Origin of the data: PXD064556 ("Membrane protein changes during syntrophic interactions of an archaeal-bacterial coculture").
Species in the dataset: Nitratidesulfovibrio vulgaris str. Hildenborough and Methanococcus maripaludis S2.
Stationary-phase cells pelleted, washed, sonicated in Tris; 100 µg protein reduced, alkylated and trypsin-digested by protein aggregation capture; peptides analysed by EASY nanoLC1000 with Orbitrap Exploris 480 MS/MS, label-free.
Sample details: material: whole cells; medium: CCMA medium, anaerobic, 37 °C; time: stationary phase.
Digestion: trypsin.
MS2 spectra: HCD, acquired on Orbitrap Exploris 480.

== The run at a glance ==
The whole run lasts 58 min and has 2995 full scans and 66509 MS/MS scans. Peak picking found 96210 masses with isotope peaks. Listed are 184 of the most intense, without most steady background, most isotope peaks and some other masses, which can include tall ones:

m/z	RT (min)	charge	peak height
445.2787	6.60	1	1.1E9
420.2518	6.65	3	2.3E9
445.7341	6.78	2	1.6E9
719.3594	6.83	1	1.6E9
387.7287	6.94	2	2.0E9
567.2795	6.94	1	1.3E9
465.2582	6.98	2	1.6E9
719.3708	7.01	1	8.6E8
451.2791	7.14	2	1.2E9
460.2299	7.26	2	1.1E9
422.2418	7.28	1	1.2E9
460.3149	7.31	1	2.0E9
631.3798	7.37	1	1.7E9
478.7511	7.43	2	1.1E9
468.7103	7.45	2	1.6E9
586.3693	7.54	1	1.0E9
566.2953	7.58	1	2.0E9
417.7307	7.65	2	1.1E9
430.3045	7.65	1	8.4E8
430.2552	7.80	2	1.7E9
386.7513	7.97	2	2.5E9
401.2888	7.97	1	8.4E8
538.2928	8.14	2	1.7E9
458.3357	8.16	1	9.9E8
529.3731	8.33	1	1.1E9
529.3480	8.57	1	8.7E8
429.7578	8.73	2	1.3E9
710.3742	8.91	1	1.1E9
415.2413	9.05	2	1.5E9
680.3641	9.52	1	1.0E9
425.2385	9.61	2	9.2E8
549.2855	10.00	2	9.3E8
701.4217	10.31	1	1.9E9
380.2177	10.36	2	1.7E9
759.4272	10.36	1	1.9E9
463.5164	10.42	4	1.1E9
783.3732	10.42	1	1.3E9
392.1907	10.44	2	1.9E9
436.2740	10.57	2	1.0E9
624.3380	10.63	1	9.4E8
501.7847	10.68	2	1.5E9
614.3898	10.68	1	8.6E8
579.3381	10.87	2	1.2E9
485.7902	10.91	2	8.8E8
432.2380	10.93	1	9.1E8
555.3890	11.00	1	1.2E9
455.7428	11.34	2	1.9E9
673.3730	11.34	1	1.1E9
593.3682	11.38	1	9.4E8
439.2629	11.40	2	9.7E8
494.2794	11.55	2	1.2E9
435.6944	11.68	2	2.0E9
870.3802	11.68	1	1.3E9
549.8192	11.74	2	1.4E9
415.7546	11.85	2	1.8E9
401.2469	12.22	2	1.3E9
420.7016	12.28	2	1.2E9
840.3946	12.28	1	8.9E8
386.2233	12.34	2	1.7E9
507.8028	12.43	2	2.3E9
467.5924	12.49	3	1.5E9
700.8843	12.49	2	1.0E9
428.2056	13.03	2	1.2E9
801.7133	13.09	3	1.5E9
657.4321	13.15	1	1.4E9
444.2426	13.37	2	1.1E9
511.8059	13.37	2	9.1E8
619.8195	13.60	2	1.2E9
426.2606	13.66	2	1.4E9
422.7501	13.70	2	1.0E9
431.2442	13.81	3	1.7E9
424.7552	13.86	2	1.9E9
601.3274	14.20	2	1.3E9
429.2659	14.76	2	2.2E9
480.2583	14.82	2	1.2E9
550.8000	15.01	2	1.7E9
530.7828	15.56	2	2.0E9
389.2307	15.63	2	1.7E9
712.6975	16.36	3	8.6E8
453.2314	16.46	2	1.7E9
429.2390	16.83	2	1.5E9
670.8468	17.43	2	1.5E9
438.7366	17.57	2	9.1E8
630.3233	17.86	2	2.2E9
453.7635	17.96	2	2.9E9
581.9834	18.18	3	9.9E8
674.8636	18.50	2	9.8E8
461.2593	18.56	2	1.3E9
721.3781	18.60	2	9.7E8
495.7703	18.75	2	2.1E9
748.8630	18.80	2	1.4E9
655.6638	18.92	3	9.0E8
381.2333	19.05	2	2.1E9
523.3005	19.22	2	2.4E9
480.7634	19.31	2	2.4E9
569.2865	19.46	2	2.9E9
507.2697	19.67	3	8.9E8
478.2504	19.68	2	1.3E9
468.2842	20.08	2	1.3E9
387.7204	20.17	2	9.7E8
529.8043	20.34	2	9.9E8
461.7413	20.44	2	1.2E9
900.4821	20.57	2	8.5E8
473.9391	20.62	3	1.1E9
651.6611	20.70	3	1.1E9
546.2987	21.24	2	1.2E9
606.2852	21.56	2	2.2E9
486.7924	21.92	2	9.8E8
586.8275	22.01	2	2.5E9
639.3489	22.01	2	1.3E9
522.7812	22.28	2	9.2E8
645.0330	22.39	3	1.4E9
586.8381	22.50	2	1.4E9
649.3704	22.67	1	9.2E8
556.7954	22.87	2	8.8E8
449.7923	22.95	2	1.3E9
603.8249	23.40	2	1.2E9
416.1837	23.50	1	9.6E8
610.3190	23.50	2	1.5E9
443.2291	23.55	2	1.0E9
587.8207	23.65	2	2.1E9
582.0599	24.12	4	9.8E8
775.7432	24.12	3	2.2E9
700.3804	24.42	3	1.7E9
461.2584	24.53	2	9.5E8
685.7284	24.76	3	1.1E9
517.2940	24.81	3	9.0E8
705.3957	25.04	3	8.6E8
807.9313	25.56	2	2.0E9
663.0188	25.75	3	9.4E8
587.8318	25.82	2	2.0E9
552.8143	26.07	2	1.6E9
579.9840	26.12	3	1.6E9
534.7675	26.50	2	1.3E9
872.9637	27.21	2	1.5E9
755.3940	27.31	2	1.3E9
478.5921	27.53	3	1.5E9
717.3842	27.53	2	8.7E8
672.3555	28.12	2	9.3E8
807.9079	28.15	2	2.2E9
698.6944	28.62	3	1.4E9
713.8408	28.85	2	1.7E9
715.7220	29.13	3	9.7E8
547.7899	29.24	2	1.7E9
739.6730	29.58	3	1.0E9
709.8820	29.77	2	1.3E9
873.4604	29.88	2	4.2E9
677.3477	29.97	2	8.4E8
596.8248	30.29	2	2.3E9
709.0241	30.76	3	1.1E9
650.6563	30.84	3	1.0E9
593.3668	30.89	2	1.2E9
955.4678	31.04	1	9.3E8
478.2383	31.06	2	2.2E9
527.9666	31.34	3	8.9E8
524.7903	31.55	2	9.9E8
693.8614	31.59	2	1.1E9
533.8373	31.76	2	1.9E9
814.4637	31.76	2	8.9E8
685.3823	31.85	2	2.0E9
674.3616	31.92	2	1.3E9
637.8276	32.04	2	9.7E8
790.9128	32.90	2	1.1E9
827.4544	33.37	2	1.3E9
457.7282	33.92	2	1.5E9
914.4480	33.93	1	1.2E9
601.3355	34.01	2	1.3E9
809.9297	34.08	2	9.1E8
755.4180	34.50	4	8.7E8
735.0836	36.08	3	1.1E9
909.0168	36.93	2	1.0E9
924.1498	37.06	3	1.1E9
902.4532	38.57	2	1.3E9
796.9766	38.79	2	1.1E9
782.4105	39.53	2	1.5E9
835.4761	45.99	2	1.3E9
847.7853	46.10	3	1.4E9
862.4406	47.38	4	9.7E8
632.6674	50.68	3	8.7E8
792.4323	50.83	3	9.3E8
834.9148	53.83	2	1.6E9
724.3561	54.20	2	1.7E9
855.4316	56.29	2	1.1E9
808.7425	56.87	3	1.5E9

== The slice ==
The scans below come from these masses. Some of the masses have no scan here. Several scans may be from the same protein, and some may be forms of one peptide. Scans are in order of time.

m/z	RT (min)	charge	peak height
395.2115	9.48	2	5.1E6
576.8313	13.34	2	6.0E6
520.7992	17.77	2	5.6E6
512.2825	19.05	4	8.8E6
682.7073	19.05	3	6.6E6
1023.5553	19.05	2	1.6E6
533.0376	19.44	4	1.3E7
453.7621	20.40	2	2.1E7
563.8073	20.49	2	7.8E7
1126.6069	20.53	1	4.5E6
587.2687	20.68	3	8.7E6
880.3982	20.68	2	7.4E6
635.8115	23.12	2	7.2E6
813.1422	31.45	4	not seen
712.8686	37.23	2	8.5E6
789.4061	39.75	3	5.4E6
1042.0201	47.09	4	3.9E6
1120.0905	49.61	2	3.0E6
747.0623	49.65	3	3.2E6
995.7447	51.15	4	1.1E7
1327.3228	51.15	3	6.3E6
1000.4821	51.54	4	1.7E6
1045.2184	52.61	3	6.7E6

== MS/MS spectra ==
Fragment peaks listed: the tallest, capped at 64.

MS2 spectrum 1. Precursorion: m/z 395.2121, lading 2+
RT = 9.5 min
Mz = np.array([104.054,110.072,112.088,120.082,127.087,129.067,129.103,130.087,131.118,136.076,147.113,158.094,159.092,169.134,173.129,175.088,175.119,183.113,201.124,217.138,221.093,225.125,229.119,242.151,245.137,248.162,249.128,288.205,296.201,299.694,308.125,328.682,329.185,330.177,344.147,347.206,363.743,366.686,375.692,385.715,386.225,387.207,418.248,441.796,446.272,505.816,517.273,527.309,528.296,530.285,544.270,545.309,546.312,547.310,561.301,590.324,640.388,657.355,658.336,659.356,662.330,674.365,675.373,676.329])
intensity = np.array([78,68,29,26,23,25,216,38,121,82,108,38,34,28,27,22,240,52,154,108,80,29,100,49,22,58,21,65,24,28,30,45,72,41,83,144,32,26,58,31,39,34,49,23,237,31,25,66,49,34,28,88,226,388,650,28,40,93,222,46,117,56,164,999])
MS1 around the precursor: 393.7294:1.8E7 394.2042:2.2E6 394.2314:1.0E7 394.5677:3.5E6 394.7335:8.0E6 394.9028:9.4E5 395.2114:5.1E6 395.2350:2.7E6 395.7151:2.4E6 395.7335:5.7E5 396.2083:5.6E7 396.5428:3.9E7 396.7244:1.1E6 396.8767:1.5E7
Top hit: IDDVTAR [high, 99%]
Source protein: histidine kinase (DVU_3061, Q726P5, Nitratidesulfovibrio vulgaris)
Interpreted peaks:
immonium R-NH3: 112.088
y1-NH3: 158.094
y1: 175.119
a2: 201.124
b2: 229.119
y3-NH3: 330.177
b3: 344.147
y3: 347.206
y4: 446.272
y5: 561.301
y6: 676.329

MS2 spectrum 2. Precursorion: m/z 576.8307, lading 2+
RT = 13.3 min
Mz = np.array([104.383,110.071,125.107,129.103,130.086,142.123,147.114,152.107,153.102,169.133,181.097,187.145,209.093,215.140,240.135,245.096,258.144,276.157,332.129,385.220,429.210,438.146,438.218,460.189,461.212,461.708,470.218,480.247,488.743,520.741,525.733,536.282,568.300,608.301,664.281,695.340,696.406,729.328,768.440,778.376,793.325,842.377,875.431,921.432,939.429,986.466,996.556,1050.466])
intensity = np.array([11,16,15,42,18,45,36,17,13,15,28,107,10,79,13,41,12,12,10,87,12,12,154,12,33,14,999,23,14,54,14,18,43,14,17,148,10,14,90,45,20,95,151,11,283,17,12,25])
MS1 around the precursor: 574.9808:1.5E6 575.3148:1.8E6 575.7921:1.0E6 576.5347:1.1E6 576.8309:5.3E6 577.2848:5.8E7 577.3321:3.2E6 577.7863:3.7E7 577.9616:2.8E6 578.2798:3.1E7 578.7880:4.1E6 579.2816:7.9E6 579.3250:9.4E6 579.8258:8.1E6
Top hit: RIDPTLPANR [fairly high, 90%]
Source protein: histidine kinase (DVU_3061, Q726P5, Nitratidesulfovibrio vulgaris)
Interpreted peaks:
b3: 385.220
b6: 696.406
y7: 768.440
y9: 996.556
Probable co-eluting peptide: LTPM[Oxidation]SQGFEK, charge 2, m/z 577.28; its peaks: y1 147.114, b2 215.140, y2 276.157, y4 480.247, y5 608.301, y6 695.340, y7 842.377, y8 939.429

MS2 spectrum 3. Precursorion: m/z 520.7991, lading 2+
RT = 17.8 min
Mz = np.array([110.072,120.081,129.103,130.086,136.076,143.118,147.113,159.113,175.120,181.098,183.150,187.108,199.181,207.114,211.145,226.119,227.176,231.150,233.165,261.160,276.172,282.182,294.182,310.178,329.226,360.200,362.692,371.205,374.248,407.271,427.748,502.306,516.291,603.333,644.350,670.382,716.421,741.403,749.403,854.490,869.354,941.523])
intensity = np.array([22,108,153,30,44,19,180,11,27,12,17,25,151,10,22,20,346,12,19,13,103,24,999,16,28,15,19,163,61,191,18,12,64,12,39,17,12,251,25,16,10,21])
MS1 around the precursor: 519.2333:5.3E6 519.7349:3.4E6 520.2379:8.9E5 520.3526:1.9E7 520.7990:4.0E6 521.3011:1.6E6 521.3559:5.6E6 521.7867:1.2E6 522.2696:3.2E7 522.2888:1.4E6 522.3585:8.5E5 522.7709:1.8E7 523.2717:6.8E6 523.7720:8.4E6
Top hit: VSLPQGVGQR [high, 99%]
Source protein: histidine kinase (DVU_3061, Q726P5, Nitratidesulfovibrio vulgaris)
Interpreted peaks:
a2: 159.113
y1: 175.120
b2: 187.108
b3-H2O: 282.182
y3: 360.200
y7-NH3++: 362.692
y7++: 371.205
y8++: 427.748
y5: 516.291
y6: 644.350
y7: 741.403
y8: 854.490
y9: 941.523

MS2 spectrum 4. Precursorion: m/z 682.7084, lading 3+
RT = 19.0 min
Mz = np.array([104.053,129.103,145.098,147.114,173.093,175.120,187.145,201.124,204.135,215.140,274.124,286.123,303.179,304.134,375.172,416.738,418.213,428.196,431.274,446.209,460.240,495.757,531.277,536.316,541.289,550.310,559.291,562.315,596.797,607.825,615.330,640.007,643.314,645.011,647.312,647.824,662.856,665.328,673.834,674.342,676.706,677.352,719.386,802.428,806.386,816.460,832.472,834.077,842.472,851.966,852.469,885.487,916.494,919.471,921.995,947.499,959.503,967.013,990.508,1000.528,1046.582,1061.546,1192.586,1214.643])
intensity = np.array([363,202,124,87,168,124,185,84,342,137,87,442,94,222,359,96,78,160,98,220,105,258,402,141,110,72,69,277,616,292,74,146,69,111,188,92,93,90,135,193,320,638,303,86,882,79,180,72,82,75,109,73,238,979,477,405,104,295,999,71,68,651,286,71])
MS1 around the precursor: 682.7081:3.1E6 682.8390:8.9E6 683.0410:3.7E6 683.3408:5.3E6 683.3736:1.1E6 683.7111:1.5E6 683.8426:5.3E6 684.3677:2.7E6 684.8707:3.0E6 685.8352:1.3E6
Top hit: LTEVRKDGTVDIFRPDGK [high, 99%]
Source protein: S-adenosylmethionine synthase (metK, Q729A3, Nitratidesulfovibrio vulgaris)
Interpreted peaks:
y1-H2O: 129.103
y1: 147.114
a2: 187.145
y2: 204.135
b2: 215.140
y7++: 416.738
b10++: 550.310
b11++: 607.825
y17+++: 645.011
prec-H2O+++: 676.706
y6: 719.386
y14++: 802.428
y7: 832.472
b7: 842.472
y15++: 851.966
y15++ M+1: 852.469
y16++: 916.494
b16++: 921.995
y8: 947.499
y17++: 967.013
b11: 1214.643
Probable co-eluting peptide: ATMAALEDMKQR, charge 2, m/z 682.84; its peaks: b2 173.093, y1 175.120, y2 303.179, b3 304.134, b4 375.172, y3 431.274, b5 446.209, b6 559.291, y4 562.315, y6 806.386, y7 919.471, y8 990.508, y9 1061.546, y10 1192.586

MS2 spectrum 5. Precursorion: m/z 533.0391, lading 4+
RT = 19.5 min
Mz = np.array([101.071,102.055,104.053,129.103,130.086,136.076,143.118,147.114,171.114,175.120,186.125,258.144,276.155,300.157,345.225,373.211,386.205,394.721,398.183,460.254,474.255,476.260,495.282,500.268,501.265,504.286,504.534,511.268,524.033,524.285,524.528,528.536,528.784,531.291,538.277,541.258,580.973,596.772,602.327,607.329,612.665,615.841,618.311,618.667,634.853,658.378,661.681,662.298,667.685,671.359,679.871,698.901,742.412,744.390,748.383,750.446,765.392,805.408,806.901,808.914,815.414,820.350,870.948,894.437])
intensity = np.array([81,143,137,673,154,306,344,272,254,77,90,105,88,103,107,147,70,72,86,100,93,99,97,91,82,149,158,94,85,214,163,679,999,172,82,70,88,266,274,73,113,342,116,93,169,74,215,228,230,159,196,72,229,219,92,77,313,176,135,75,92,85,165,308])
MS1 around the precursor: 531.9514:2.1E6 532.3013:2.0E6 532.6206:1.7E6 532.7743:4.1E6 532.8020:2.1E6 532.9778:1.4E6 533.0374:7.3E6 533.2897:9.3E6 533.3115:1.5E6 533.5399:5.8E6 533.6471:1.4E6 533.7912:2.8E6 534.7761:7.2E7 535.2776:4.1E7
Top hit: unknown
Some peaks fit a peptide that may have been co-isolated: AVEYAADLGR, charge 2, m/z 532.78; its peaks: b2 171.114, y1 175.120, b3 300.157, y3 345.225, y4 460.254, y5 531.291, y6 602.327, y7 765.392, y8 894.437

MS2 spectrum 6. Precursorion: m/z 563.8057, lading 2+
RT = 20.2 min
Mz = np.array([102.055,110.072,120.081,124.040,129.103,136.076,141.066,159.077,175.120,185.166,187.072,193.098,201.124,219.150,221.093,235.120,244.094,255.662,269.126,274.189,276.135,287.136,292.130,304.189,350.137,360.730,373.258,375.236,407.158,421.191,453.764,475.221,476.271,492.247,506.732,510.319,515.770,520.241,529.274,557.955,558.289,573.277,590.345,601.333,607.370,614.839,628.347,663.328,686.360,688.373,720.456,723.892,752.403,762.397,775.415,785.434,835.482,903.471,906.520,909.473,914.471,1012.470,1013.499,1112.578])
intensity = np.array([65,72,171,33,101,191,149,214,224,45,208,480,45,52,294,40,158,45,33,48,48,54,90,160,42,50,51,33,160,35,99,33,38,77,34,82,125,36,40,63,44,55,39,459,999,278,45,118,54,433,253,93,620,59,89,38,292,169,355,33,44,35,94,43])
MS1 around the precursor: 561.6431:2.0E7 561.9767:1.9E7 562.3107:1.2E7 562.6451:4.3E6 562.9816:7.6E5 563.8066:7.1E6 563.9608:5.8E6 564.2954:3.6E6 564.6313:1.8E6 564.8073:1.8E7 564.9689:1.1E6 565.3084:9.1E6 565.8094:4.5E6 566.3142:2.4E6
Top hit: GYADLPHVVR [high, 99%]
Source protein: S-adenosylmethionine synthase (metK, Q729A3, Nitratidesulfovibrio vulgaris)
Interpreted peaks:
immonium H: 110.072
immonium Y: 136.076
int. AD-CO: 159.077
y1: 175.120
int. AD: 187.072
a2: 193.098
b2: 221.093
int. PH: 235.120
y2: 274.189
b3: 292.130
y5++: 304.189
int. YAD: 350.137
y6++: 360.730
y3: 373.258
b4: 407.158
y8++: 453.764
a5: 492.247
y4: 510.319
b5: 520.241
y5-NH3: 590.345
y5: 607.370
y6: 720.456
y7: 835.482
y8: 906.520

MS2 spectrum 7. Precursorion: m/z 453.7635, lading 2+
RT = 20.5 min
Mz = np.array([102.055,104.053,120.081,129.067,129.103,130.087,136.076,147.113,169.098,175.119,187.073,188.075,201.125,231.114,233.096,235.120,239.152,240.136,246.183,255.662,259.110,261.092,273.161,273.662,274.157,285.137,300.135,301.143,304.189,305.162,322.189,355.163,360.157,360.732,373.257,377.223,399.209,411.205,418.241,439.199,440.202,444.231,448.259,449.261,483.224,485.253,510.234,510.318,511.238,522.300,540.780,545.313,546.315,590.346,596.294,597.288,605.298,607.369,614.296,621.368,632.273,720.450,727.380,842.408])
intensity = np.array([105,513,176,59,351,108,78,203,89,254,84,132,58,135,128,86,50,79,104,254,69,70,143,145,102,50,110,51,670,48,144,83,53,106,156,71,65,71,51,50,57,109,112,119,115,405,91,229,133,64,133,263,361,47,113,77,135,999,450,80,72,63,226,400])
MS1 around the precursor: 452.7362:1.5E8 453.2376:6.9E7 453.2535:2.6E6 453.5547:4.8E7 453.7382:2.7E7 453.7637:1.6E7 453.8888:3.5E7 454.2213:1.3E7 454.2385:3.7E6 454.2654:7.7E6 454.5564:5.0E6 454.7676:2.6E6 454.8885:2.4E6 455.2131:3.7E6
Compared with scan 6, the neutral mass is about 220.08 Da lighter. Shared peaks include that scan's y1, y3, y4, y5, y5++, y6 and y6++. Moved by the same mass: scan 6's b4 to 187.073 (b2 here).
Top hit: ADLPHVVR [high, 99%]
Source protein: S-adenosylmethionine synthase (metK, Q729A3, Nitratidesulfovibrio vulgaris)
Interpreted peaks:
y1: 175.119
b2: 187.073
y4++: 255.662
y5++: 304.189
y6++: 360.732
y3: 373.257
y7++: 418.241
y4: 510.318
y5-NH3: 590.346
y5: 607.369
y6: 720.450

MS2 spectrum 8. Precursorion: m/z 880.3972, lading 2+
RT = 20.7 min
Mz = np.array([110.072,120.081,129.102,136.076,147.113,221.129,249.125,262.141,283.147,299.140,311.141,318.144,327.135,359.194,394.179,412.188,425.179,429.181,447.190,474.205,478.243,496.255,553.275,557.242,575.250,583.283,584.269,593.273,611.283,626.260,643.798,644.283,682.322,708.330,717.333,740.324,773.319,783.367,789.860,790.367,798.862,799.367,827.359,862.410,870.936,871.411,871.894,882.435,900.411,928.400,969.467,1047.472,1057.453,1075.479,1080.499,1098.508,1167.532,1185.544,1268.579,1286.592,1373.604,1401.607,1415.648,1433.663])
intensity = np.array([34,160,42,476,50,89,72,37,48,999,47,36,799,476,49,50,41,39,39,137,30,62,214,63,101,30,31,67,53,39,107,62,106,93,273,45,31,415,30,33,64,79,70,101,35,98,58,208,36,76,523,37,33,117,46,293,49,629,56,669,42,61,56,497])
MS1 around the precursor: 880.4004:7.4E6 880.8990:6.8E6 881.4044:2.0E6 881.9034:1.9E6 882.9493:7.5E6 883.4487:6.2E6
Top hit: YYFTSESVTEGHPDK [high, 99%]
Source protein: S-adenosylmethionine synthase (metK, Q729A3, Nitratidesulfovibrio vulgaris)
Interpreted peaks:
immonium H: 110.072
immonium F: 120.081
y1-H2O: 129.102
immonium Y: 136.076
y1: 147.113
int. FT-CO: 221.129
int. FT: 249.125
y2: 262.141
int. YF-CO: 283.147
a2: 299.140
int. YF: 311.141
b2: 327.135
y3: 359.194
int. YFT-H2O: 394.179
int. YFT: 412.188
int. TEGH: 425.179
b3: 474.205
y4-H2O: 478.243
y4: 496.255
y5: 553.275
b4-H2O: 557.242
b4: 575.250
y11-H2O++: 584.269
y11++: 593.273
y12++: 643.798
y6: 682.322
y13-H2O++: 708.330
y13++: 717.333
b6-H2O: 773.319
y7: 783.367
y14-H2O++: 789.860
y14-H2O++ M+1: 790.367
y14++: 798.862
y14++ M+1: 799.367
y8: 882.435
y9: 969.467
y10-H2O: 1080.499
y10: 1098.508
y11-H2O: 1167.532
y11: 1185.544
y12-H2O: 1268.579
y12: 1286.592
a12: 1373.604
b12: 1401.607
y13-H2O: 1415.648
y13: 1433.663

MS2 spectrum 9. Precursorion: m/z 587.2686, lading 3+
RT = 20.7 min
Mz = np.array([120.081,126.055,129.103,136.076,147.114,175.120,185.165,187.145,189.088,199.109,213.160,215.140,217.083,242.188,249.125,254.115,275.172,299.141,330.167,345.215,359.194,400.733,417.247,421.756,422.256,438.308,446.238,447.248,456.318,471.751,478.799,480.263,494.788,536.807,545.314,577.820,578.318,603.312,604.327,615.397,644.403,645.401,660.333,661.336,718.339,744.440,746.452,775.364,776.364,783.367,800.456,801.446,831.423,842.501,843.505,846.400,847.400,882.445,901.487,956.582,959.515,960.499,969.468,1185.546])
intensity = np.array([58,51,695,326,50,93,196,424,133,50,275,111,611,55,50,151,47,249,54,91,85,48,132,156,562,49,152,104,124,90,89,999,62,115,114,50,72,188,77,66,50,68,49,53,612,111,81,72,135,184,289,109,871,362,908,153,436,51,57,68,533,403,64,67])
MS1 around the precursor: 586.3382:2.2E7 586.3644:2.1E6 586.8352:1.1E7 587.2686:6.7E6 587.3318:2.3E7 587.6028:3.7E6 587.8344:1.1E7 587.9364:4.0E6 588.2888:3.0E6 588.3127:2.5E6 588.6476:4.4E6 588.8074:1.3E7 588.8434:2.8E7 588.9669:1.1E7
Same neutral mass as scan 8, in a different charge state and at about the same time. The peaks in common include that scan's y1, y3, y7, y9 and y11.
Top hit: YYFTSESVTEGHPDK [fairly high, 90%]
Source protein: S-adenosylmethionine synthase (metK, Q729A3, Nitratidesulfovibrio vulgaris)
Interpreted peaks:
immonium F: 120.081
y1-H2O: 129.103
immonium Y: 136.076
y1: 147.114
a2: 299.141
y3: 359.194
y7: 783.367
y9: 969.468
y11: 1185.546
Probable co-eluting peptide: TLKLDADLER, charge 2, m/z 587.33; its peaks: y1 175.120, b2 215.140, y3 417.247, b4 456.318, y5 603.312, y6 718.339, y7 831.423, y8 959.515

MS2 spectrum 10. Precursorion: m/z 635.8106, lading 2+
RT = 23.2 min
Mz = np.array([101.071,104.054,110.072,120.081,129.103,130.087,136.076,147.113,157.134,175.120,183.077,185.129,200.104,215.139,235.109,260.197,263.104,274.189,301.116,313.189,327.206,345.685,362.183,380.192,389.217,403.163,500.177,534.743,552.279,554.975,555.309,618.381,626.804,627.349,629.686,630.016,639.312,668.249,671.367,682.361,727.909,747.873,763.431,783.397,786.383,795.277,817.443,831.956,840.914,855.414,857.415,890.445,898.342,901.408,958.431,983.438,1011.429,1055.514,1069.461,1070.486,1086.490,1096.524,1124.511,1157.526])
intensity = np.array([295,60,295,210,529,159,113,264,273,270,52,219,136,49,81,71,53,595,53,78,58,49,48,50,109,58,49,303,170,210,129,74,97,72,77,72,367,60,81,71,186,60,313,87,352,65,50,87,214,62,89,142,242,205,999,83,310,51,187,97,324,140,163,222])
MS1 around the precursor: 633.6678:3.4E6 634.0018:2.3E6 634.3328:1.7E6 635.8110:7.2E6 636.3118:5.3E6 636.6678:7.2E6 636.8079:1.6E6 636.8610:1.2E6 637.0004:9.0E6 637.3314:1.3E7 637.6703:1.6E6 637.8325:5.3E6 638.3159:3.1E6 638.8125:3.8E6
Top hit: IAQGDFSYDVR [high, 99%]
Source protein: histidine kinase (DVU_3061, Q726P5, Nitratidesulfovibrio vulgaris)
Interpreted peaks:
immonium Q: 101.071
immonium F: 120.081
immonium Y: 136.076
a2: 157.134
y1: 175.120
b2: 185.129
int. AQ: 200.104
int. FS: 235.109
int. DF: 263.104
y2: 274.189
int. QGD: 301.116
b3: 313.189
y3: 389.217
y9-H2O++: 534.743
y4: 552.279
prec-H2O++: 626.804
y5: 639.312
y6: 786.383
y7: 901.408
y8: 958.431
y9-NH3: 1069.461
y9: 1086.490
y10: 1157.526

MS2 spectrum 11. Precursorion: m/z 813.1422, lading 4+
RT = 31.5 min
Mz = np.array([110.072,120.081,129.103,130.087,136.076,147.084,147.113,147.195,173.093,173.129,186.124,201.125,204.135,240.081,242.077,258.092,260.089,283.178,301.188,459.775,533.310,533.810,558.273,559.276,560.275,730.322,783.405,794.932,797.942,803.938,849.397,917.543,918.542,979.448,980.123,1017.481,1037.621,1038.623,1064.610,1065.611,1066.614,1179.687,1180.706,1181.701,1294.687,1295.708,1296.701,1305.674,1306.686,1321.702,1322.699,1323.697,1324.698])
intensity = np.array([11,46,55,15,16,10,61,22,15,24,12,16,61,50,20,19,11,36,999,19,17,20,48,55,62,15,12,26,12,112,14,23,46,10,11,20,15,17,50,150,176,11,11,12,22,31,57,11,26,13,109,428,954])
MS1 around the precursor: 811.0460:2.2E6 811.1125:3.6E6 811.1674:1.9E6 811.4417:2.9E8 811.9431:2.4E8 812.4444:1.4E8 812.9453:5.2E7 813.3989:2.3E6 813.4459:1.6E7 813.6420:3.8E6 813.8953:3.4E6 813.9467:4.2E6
Top hit: SIIGYEDHELPNAISTWKDNVHPDDMPR [low, 60%] or anything else [low, 40%]
Source protein: histidine kinase (DVU_3061, Q726P5, Nitratidesulfovibrio vulgaris), if the peptide is right
Interpreted peaks:
immonium H: 110.072
immonium Y: 136.076
a2: 173.129
b2: 201.125
y6: 730.322
y14++: 849.397
y25+++: 979.448

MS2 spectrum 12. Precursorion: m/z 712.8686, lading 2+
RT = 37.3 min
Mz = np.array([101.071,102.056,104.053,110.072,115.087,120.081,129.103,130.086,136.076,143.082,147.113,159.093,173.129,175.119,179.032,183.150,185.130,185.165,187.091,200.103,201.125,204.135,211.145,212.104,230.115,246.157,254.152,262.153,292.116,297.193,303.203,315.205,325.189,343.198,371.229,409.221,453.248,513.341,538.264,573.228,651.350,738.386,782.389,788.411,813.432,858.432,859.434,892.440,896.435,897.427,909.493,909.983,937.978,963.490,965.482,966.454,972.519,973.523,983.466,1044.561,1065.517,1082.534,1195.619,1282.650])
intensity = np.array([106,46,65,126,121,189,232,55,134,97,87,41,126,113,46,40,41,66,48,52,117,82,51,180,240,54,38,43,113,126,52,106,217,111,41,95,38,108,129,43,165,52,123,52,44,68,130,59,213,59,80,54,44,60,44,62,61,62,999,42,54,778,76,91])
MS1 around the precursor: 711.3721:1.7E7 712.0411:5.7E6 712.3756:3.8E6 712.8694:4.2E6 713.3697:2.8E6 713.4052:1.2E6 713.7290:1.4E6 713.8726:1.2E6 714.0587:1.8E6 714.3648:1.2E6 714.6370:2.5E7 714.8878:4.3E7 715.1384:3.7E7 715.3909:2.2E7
Top hit: AASIVSNMLEFSR [high, 99%]
Source protein: histidine kinase (DVU_3061, Q726P5, Nitratidesulfovibrio vulgaris)
Interpreted peaks:
immonium E: 102.056
immonium M: 104.053
a2: 115.087
immonium F: 120.081
b2: 143.082
int. SI-CO: 173.129
y1: 175.119
int. SI: 201.125
b3-H2O: 212.104
b3: 230.115
y2: 262.153
a4: 315.205
b4-H2O: 325.189
b4: 343.198
int. ASIV: 371.229
y3: 409.221
y4: 538.264
y5: 651.350
y6: 782.389
y7: 896.435
y8: 983.466
y9-NH3: 1065.517
y9: 1082.534
y10: 1195.619
y11: 1282.650

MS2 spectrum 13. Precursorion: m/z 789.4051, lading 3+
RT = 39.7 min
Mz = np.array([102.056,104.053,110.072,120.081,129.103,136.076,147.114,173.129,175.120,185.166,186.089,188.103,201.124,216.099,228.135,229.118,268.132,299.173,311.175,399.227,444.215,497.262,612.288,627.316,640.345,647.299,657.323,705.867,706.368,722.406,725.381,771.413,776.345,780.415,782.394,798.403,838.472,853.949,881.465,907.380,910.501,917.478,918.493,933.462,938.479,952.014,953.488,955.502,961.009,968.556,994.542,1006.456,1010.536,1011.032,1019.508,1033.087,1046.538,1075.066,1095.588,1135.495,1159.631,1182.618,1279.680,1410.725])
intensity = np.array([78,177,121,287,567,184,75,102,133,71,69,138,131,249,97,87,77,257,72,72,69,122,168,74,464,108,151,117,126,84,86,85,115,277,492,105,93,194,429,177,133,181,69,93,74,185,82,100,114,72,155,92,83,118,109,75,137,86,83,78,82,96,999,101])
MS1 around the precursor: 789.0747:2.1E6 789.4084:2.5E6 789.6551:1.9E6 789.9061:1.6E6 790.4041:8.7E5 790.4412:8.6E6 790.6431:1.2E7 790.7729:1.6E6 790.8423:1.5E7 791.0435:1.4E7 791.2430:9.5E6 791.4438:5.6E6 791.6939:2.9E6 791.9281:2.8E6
Top hit: NTLDNVINAMPSTIVGLDQHGR at M+1 [fairly high, 85%] or NTLDNVIN[Deamidated]AMPSTIVGLDQHGR [very low, 10%] or NTLDN[Deamidated]VINAMPSTIVGLDQHGR [very low, 5%]
A deamidated peptide is hard to tell from a heavier isotope of the unmodified one.
Source protein: histidine kinase (DVU_3061, Q726P5, Nitratidesulfovibrio vulgaris)
Interpreted peaks (top candidate):
immonium M: 104.053
immonium H: 110.072
y1: 175.120
int. NA: 186.089
a2: 188.103
int. LD-CO: 201.124
b2: 216.099
int. IN: 228.135
int. LD: 229.118
int. INA: 299.173
b3-H2O: 311.175
int. PSTI: 399.227
b4: 444.215
y4: 497.262
y5: 612.288
y12++: 640.345
b6: 657.323
y13++: 705.867
y13++ M+1: 706.368
y6: 725.381
y7: 782.394
y15++: 798.403
y8: 881.465
b9: 955.502
y9: 994.542
y10: 1095.588
y11: 1182.618
y12: 1279.680
y13: 1410.725

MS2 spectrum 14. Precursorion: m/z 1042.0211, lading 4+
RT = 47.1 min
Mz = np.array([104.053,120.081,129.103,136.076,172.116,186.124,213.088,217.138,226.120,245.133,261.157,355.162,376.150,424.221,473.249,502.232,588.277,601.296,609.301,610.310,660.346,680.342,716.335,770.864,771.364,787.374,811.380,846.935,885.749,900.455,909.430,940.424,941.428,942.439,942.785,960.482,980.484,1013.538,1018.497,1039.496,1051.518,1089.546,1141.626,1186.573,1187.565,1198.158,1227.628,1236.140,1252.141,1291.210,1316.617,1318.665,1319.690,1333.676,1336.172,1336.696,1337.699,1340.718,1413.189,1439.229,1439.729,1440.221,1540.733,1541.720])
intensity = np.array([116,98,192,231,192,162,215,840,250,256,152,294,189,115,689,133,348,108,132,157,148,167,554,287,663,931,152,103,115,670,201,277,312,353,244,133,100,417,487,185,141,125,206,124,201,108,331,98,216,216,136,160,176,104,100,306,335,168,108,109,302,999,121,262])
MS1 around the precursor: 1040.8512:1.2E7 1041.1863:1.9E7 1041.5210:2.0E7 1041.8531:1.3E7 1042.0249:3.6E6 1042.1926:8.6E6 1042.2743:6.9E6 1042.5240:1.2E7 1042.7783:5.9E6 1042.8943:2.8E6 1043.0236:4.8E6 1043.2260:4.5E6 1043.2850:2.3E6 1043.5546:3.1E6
Top hit: GKYYFTSESVTEGHPDKVADQISDAVLDVLLAQDPNSR [fairly high, 90%]
Source protein: S-adenosylmethionine synthase (metK, Q729A3, Nitratidesulfovibrio vulgaris)
Interpreted peaks:
immonium F: 120.081
immonium Y: 136.076
b2: 186.124
y4: 473.249
y5: 588.277
y6: 716.335
y7: 787.374
b24+++: 885.749
y8: 900.455
b25+++: 909.430
b26+++: 942.439
y9: 1013.538
b28+++: 1018.497
b29+++: 1051.518
y11: 1227.628
y12: 1340.718
b26++: 1413.189
Probable co-eluting peptide: MLPDYPLVLHGASSVPQEFVEMANAYGGK, charge 3, m/z 1040.85; its peaks: b2 245.133, y3 261.157, y4 424.221, y6 609.301, y7 680.342, y8 811.380, y9 940.424, y10 1039.496

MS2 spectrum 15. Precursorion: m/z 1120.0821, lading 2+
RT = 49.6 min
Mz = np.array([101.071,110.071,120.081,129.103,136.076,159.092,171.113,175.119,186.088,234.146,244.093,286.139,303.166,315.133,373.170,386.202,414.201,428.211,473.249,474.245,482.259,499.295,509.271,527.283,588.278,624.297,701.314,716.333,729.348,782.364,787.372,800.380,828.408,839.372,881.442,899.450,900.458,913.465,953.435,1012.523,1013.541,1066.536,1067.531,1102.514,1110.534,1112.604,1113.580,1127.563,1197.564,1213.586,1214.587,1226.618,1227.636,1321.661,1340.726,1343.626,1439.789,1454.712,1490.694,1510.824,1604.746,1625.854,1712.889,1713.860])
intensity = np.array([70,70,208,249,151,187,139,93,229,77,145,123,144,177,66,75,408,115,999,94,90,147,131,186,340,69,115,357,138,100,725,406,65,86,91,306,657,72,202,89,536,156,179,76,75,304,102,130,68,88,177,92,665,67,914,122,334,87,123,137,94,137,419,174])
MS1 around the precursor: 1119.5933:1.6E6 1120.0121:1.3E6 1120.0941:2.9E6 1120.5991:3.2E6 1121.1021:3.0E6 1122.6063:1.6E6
Relative to scan 14, the neutral mass is about 1925.91 Da lighter. The peaks in common include that scan's y4, y5, y6, y7, y8, y9, y11 and y12.
Top hit: VADQISDAVLDVLLAQDPNSR [fairly high, 90%]
Source protein: S-adenosylmethionine synthase (metK, Q729A3, Nitratidesulfovibrio vulgaris)
Interpreted peaks:
immonium Q: 101.071
b2: 171.113
y1: 175.119
int. DQ: 244.093
b3: 286.139
int. ADQ: 315.133
int. SDAV: 373.170
a4: 386.202
b4: 414.201
y4: 473.249
b5-H2O: 509.271
b5: 527.283
y5: 588.278
y6: 716.333
b7: 729.348
b8-H2O: 782.364
y7: 787.372
b8: 800.380
b9-H2O: 881.442
b9: 899.450
y8: 900.458
b10: 1012.523
y9: 1013.541
b11-NH3: 1110.534
y10: 1112.604
b11: 1127.563
b12: 1226.618
y11: 1227.636
y12: 1340.726
y13: 1439.789
y14: 1510.824
y15: 1625.854
y16: 1712.889

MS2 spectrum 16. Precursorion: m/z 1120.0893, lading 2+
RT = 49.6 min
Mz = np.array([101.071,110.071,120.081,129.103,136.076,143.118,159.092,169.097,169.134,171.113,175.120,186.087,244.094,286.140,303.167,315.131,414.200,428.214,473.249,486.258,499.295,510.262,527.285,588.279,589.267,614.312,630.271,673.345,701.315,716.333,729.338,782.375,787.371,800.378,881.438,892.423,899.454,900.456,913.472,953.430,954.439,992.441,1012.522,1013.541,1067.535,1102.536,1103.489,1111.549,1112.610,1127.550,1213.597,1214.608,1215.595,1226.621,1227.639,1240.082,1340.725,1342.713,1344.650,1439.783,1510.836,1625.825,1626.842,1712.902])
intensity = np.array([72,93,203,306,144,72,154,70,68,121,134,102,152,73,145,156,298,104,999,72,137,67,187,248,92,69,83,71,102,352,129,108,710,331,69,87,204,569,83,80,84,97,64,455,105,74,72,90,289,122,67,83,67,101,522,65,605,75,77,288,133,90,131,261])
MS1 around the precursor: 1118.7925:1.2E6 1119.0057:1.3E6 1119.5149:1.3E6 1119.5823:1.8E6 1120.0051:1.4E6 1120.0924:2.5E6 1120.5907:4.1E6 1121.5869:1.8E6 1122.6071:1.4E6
The same precursor as scan 15 and at about the same time. Recurring here: scan 15's y9, y10, y11, y12, y13, y14, y15 and y16.
Top hit: VADQISDAVLDVLLAQDPNSR [high, 99%]
Source protein: S-adenosylmethionine synthase (metK, Q729A3, Nitratidesulfovibrio vulgaris)
Interpreted peaks:
immonium Q: 101.071
a2: 143.118
b2: 171.113
y1: 175.120
int. DQ: 244.094
b3: 286.140
int. ADQ: 315.131
b4: 414.200
int. ADQI: 428.214
y4: 473.249
b5-NH3: 510.262
b5: 527.285
y5: 588.279
b6: 614.312
y6: 716.333
b7: 729.338
b8-H2O: 782.375
y7: 787.371
b8: 800.378
b9-H2O: 881.438
b9: 899.454
y8: 900.456
y17++: 913.472
b10: 1012.522
y9: 1013.541
prec-NH3++: 1111.549
y10: 1112.610
b11: 1127.550
b12: 1226.621
y11: 1227.639
y12: 1340.725
y13: 1439.783
y14: 1510.836
y15: 1625.825
y15 M+1: 1626.842
y16: 1712.902

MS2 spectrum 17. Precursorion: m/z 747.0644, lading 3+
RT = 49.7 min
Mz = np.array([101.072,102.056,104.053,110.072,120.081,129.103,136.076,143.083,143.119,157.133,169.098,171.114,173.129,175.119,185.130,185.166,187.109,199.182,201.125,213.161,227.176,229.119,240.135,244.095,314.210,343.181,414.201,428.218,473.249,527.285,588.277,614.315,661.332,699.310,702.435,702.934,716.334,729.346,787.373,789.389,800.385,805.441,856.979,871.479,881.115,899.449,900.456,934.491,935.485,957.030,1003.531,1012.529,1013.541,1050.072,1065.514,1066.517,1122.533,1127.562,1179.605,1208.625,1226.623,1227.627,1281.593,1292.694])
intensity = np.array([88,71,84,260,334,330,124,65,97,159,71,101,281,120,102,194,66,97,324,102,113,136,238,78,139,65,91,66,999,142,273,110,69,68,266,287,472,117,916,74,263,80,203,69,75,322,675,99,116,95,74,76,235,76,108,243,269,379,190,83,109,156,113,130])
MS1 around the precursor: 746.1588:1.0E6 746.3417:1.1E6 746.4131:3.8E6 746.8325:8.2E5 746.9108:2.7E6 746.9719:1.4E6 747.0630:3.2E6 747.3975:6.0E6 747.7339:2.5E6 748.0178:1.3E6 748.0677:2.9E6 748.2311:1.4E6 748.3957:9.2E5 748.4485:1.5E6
The same neutral mass as scan 16, in a different charge state and at about the same time. Recurring here: scan 16's y1, y4, y5, y6, y7, y8, y9 and y11.
Top hit: VADQISDAVLDVLLAQDPNSR [high, 99%]
Source protein: S-adenosylmethionine synthase (metK, Q729A3, Nitratidesulfovibrio vulgaris)
Interpreted peaks:
immonium Q: 101.072
a2: 143.119
int. LA-CO: 157.133
b2: 171.114
int. IS-CO: 173.129
y1: 175.119
int. LA: 185.130
int. VL-CO: 185.166
int. LL-CO: 199.182
int. IS: 201.125
int. VL: 213.161
int. LL: 227.176
int. LD: 229.119
int. DQ: 244.095
b4: 414.201
int. ADQI: 428.218
y4: 473.249
b5: 527.285
y5: 588.277
b6: 614.315
y6-NH3: 699.310
y6: 716.334
b7: 729.346
y7: 787.373
b8: 800.385
b9: 899.449
y8: 900.456
b10: 1012.529
y9: 1013.541
b11: 1127.562
b12-H2O: 1208.625
b12: 1226.623
y11: 1227.627

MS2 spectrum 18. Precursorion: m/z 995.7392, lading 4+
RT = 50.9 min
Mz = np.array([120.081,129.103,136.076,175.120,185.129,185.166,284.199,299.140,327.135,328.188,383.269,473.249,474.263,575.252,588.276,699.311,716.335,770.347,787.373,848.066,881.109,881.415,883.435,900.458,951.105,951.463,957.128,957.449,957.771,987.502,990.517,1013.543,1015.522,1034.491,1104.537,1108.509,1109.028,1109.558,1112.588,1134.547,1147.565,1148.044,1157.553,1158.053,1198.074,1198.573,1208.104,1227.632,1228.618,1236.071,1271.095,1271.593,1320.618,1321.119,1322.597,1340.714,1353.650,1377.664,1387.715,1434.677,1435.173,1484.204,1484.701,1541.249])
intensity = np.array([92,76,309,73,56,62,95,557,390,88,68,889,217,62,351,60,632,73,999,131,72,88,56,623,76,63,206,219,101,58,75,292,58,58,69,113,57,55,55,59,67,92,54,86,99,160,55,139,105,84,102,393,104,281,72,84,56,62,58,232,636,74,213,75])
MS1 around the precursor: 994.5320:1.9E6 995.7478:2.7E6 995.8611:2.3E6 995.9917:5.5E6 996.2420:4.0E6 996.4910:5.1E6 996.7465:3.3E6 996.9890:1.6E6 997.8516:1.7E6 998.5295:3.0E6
Relative to scan 14, this peptide measures about 185.13 Da lighter. Recurring here: scan 14's y4, y5, y6, y7, y8, y9, y11 and y12. Shifted by that mass, divided by the ion's charge: that scan's b26++ to 1320.618 (b24++ here).
Top hit: YYFTSESVTEGHPDKVADQISDAVLDVLLAQDPNSR [fairly high, 90%]
Source protein: S-adenosylmethionine synthase (metK, Q729A3, Nitratidesulfovibrio vulgaris)
Interpreted peaks:
immonium F: 120.081
immonium Y: 136.076
y1: 175.120
int. LA: 185.129
int. AVL: 284.199
a2: 299.140
b2: 327.135
int. VLD: 328.188
y4: 473.249
b4: 575.252
y5: 588.276
y6-NH3: 699.311
y6: 716.335
y7-NH3: 770.347
y7: 787.373
y8-NH3: 883.435
y8: 900.458
y9: 1013.543
y11: 1227.632
b24++: 1320.618
b24++ M+1: 1321.119
y12: 1340.714
b26++: 1434.677
b26++ M+1: 1435.173
b27++: 1484.204
b27++ M+1: 1484.701

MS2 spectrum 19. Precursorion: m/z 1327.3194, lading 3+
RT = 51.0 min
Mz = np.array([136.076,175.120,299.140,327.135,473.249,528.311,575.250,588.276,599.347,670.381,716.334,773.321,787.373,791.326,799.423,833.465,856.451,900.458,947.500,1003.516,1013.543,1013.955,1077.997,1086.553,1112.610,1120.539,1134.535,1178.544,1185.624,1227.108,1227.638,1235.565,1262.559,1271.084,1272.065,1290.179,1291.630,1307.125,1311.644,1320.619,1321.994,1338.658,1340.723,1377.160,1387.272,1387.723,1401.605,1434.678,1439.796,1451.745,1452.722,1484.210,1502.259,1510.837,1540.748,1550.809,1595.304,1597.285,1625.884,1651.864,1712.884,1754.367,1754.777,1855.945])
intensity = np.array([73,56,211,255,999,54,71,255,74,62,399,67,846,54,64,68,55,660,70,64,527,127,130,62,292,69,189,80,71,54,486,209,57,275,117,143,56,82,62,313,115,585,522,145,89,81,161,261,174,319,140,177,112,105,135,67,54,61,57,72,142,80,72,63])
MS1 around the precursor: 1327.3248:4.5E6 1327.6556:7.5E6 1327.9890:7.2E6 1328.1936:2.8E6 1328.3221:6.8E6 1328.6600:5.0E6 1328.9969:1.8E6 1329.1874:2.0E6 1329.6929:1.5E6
Same neutral mass as scan 18, at another charge and at about the same time. Recurring here: scan 18's y4, y5, y6, y7, y8, y9, y11 and y12.
Top hit: YYFTSESVTEGHPDKVADQISDAVLDVLLAQDPNSR [high, 99%]
Source protein: S-adenosylmethionine synthase (metK, Q729A3, Nitratidesulfovibrio vulgaris)
Interpreted peaks:
immonium Y: 136.076
y1: 175.120
a2: 299.140
b2: 327.135
y4: 473.249
b4: 575.250
y5: 588.276
y6: 716.334
b6-H2O: 773.321
y7: 787.373
b6: 791.326
y8: 900.458
y9: 1013.543
b18++: 1013.955
b19++: 1077.997
y10: 1112.610
b20++: 1134.535
y11: 1227.638
b22++: 1235.565
b23-NH3++: 1262.559
b23++: 1271.084
y24++: 1290.179
b24++: 1320.619
y12: 1340.723
b25++: 1377.160
b12: 1401.605
b26++: 1434.678
y13: 1439.796
y27++: 1451.745
b27++: 1484.210
y28++: 1502.259
y14: 1510.837
b28++: 1540.748
y30++: 1595.304
b29++: 1597.285
y16: 1712.884
b32++: 1754.367
Probable co-eluting peptide: ATEILAAEGFTVLPYMNPDLYVAR, charge 2, m/z 1327.69; its peaks: b6 599.347, b7 670.381, b8 799.423, b9 856.451, y8 947.500, b10 1003.516, y11 1338.658, y13 1550.809, y14 1651.864, y16 1855.945

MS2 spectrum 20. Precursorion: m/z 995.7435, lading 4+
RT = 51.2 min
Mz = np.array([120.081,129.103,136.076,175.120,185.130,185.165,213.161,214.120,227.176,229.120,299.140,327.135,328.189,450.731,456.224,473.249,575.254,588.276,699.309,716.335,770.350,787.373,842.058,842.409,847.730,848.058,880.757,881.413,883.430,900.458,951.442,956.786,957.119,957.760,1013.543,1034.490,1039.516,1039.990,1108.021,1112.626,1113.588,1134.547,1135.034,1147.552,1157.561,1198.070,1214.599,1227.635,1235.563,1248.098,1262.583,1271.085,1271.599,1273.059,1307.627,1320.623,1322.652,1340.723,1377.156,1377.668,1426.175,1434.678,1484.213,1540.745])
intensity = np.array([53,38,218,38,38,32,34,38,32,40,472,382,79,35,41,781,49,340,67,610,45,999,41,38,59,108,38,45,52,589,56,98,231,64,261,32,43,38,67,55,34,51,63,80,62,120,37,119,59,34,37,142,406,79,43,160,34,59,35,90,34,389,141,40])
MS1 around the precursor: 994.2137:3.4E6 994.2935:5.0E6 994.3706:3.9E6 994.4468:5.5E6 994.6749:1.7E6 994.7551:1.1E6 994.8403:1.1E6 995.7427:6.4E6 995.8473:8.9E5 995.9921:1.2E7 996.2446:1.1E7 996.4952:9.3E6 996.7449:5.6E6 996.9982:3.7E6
Same neutral mass as scan 19, in a different charge state and at about the same time. Recurring here: scan 19's y5, y6, y7, y8, y9, y10, y11 and y12.
Top hit: YYFTSESVTEGHPDKVADQISDAVLDVLLAQDPNSR [fairly high, 90%]
Source protein: S-adenosylmethionine synthase (metK, Q729A3, Nitratidesulfovibrio vulgaris)
Interpreted peaks:
immonium F: 120.081
immonium Y: 136.076
y1: 175.120
int. LA: 185.130
int. VL-CO: 185.165
int. VL: 213.161
int. LL: 227.176
int. LD: 229.120
a2: 299.140
b2: 327.135
int. VLD: 328.189
y8++: 450.731
y4-NH3: 456.224
y4: 473.249
b4: 575.254
y5: 588.276
y6-NH3: 699.309
y6: 716.335
y7-NH3: 770.350
y7: 787.373
b23+++: 847.730
b23+++ M+1: 848.058
b24+++: 880.757
y8-NH3: 883.430
y8: 900.458
b26+++: 956.786
b26+++ M+1: 957.119
y9: 1013.543
y10: 1112.626
b20++: 1134.547
y11: 1227.635
b22++: 1235.563
b23-NH3++: 1262.583
b23++: 1271.085
b24++: 1320.623
y12: 1340.723
b25++: 1377.156
b25++ M+1: 1377.668
b26-NH3++: 1426.175
b26++: 1434.678
b27++: 1484.213
b28++: 1540.745

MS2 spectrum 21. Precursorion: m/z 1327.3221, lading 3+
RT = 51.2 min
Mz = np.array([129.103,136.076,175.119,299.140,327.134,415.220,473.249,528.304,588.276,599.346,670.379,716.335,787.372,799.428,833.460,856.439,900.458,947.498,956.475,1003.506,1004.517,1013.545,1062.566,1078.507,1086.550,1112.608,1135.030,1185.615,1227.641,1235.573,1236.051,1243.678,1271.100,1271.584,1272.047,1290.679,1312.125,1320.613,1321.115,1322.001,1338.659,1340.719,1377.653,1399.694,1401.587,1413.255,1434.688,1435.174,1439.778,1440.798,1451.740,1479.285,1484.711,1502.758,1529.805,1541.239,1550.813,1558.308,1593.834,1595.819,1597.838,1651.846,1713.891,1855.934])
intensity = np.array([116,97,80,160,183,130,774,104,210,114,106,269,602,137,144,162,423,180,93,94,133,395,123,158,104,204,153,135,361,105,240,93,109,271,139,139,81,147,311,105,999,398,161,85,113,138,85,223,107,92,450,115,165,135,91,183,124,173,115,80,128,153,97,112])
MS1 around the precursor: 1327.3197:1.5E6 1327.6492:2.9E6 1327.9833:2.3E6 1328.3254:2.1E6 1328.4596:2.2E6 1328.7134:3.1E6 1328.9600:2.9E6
The same neutral mass as scan 20, at another charge and at about the same time. The peaks in common include scan 20's y5, y6, y7, y8, y9, y10, y11 and y12.
Top hit: YYFTSESVTEGHPDKVADQISDAVLDVLLAQDPNSR [fairly high, 90%]
Source protein: S-adenosylmethionine synthase (metK, Q729A3, Nitratidesulfovibrio vulgaris)
Interpreted peaks:
immonium Y: 136.076
y1: 175.119
a2: 299.140
b2: 327.134
y4: 473.249
y5: 588.276
y6: 716.335
y7: 787.372
y8: 900.458
y9: 1013.545
y10: 1112.608
y11: 1227.641
b22++: 1235.573
b24++: 1320.613
b24++ M+1: 1321.115
y12: 1340.719
b12: 1401.587
b26++: 1434.688
y13: 1439.778
y27++: 1451.740
Probable co-eluting peptide: ATEILAAEGFTVLPYMNPDLYVAR, charge 2, m/z 1327.69; its peaks: b4 415.220, b5 528.304, b6 599.346, b7 670.379, b8 799.428, y7 833.460, b9 856.439, y8 947.498, b10 1003.506, y11 1338.659, y13 1550.813

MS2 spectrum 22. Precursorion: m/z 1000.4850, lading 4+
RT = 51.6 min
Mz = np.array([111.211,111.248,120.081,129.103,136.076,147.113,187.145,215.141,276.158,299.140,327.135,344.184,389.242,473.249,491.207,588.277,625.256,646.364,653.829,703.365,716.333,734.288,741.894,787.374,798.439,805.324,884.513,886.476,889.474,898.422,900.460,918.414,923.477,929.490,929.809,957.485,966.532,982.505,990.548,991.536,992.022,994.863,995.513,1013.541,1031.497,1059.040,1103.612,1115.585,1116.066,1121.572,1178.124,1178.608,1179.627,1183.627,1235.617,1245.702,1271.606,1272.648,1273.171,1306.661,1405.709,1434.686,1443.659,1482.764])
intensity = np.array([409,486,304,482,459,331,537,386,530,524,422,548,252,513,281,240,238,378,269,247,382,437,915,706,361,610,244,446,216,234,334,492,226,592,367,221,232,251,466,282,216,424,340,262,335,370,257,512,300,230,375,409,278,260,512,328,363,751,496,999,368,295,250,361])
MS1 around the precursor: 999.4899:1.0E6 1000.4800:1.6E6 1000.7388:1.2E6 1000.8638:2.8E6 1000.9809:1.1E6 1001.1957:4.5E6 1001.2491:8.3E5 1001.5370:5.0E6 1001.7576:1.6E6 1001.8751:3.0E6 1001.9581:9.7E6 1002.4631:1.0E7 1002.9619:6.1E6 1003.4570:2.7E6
Top hit: unassigned
Some peaks fit a peptide that may have been co-isolated: TIELGEKLDPSIADIVANTMKDWAIEK, charge 3, m/z 1000.87; its peaks: y1 147.113, b2 215.141, y2 276.158, b3 344.184, y3 389.242, b8 884.513, y7 889.474, y9 1121.572, b11 1183.627, y10 1235.617, y12 1405.709, b14 1482.764

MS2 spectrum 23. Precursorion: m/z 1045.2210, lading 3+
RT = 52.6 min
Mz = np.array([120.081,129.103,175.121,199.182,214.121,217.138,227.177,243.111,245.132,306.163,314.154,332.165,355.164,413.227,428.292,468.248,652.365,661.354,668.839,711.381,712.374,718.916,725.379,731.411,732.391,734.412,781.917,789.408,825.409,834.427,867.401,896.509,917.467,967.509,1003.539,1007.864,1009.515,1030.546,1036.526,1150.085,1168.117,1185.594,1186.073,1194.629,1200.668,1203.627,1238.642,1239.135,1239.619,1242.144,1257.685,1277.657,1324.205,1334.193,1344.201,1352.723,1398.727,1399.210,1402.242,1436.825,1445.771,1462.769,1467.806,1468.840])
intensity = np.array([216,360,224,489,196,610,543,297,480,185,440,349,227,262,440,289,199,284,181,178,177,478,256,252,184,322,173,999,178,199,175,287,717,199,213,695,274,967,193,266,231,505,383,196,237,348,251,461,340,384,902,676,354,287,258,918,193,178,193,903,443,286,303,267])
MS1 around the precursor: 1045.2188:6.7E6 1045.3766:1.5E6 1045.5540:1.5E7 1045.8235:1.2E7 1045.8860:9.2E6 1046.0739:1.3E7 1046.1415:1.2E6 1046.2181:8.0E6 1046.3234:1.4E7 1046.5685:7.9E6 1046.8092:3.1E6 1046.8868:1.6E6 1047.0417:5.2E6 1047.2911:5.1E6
Top hit: MLSVGGLAAGMAHEINNPLGGILQGAQNIMR [fairly high, 90%]
Source protein: histidine kinase (DVU_3061, Q726P5, Nitratidesulfovibrio vulgaris)
Interpreted peaks:
y1: 175.121
int. VGG: 214.121
a2: 217.138
b2: 245.132
y2: 306.163
b3-H2O: 314.154
b3: 332.165
b4-H2O: 413.227
y5: 661.354
b8-H2O: 711.381
y6: 732.391
y14++: 734.412
y7: 789.408
b17-NH3++: 825.409
y8: 917.467
b20++: 967.509
y9: 1030.546
y23-NH3++: 1194.629
y11: 1200.668
y24++: 1238.642
y24++ M+1: 1239.135
y12: 1257.685
y14: 1467.806

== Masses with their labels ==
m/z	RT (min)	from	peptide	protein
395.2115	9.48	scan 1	IDDVTAR	histidine kinase (Q726P5)
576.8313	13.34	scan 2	RIDPTLPANR	histidine kinase (Q726P5)
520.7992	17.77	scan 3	VSLPQGVGQR	histidine kinase (Q726P5)
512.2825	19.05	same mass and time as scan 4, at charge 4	LTEVRKDGTVDIFRPDGK	metK
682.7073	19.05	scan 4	LTEVRKDGTVDIFRPDGK	metK
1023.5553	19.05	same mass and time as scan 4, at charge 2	LTEVRKDGTVDIFRPDGK	metK
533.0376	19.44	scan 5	unlabelled	-
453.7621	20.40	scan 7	ADLPHVVR	metK
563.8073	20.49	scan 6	GYADLPHVVR	metK
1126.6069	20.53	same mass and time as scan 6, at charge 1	GYADLPHVVR	metK
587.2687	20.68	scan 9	YYFTSESVTEGHPDK	metK
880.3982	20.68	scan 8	YYFTSESVTEGHPDK	metK
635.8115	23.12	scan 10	IAQGDFSYDVR	histidine kinase (Q726P5)
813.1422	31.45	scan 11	SIIGYEDHELPNAISTWKDNVHPDDMPR (uncertain)	histidine kinase (Q726P5), if the peptide is right
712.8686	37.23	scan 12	AASIVSNMLEFSR	histidine kinase (Q726P5)
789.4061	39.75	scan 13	NTLDNVINAMPSTIVGLDQHGR at M+1	histidine kinase (Q726P5)
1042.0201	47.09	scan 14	GKYYFTSESVTEGHPDKVADQISDAVLDVLLAQDPNSR	metK
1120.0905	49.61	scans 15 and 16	VADQISDAVLDVLLAQDPNSR	metK
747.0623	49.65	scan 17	VADQISDAVLDVLLAQDPNSR	metK
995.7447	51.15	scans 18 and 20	YYFTSESVTEGHPDKVADQISDAVLDVLLAQDPNSR	metK
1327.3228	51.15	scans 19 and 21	YYFTSESVTEGHPDKVADQISDAVLDVLLAQDPNSR	metK
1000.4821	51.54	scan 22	unlabelled	-
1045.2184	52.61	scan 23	MLSVGGLAAGMAHEINNPLGGILQGAQNIMR	histidine kinase (Q726P5)

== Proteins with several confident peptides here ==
- Scans 1, 2, 3, 10, 12, 13 and 23: 7 peptides of histidine kinase (DVU_3061, Q726P5, Nitratidesulfovibrio vulgaris). These scans cover residues 184-194, 377-398, 451-460, 481-487, 500-540 and 576-588 of its 764 residues. Scan 11 may belong here too.
- Scans 4, 6, 7, 8, 9, 14, 15, 16, 17, 18, 19, 20 and 21: 7 peptides of S-adenosylmethionine synthase (metK, Q729A3, Nitratidesulfovibrio vulgaris). These scans cover residues 6-43, 65-74 and 153-170 of its 391 residues.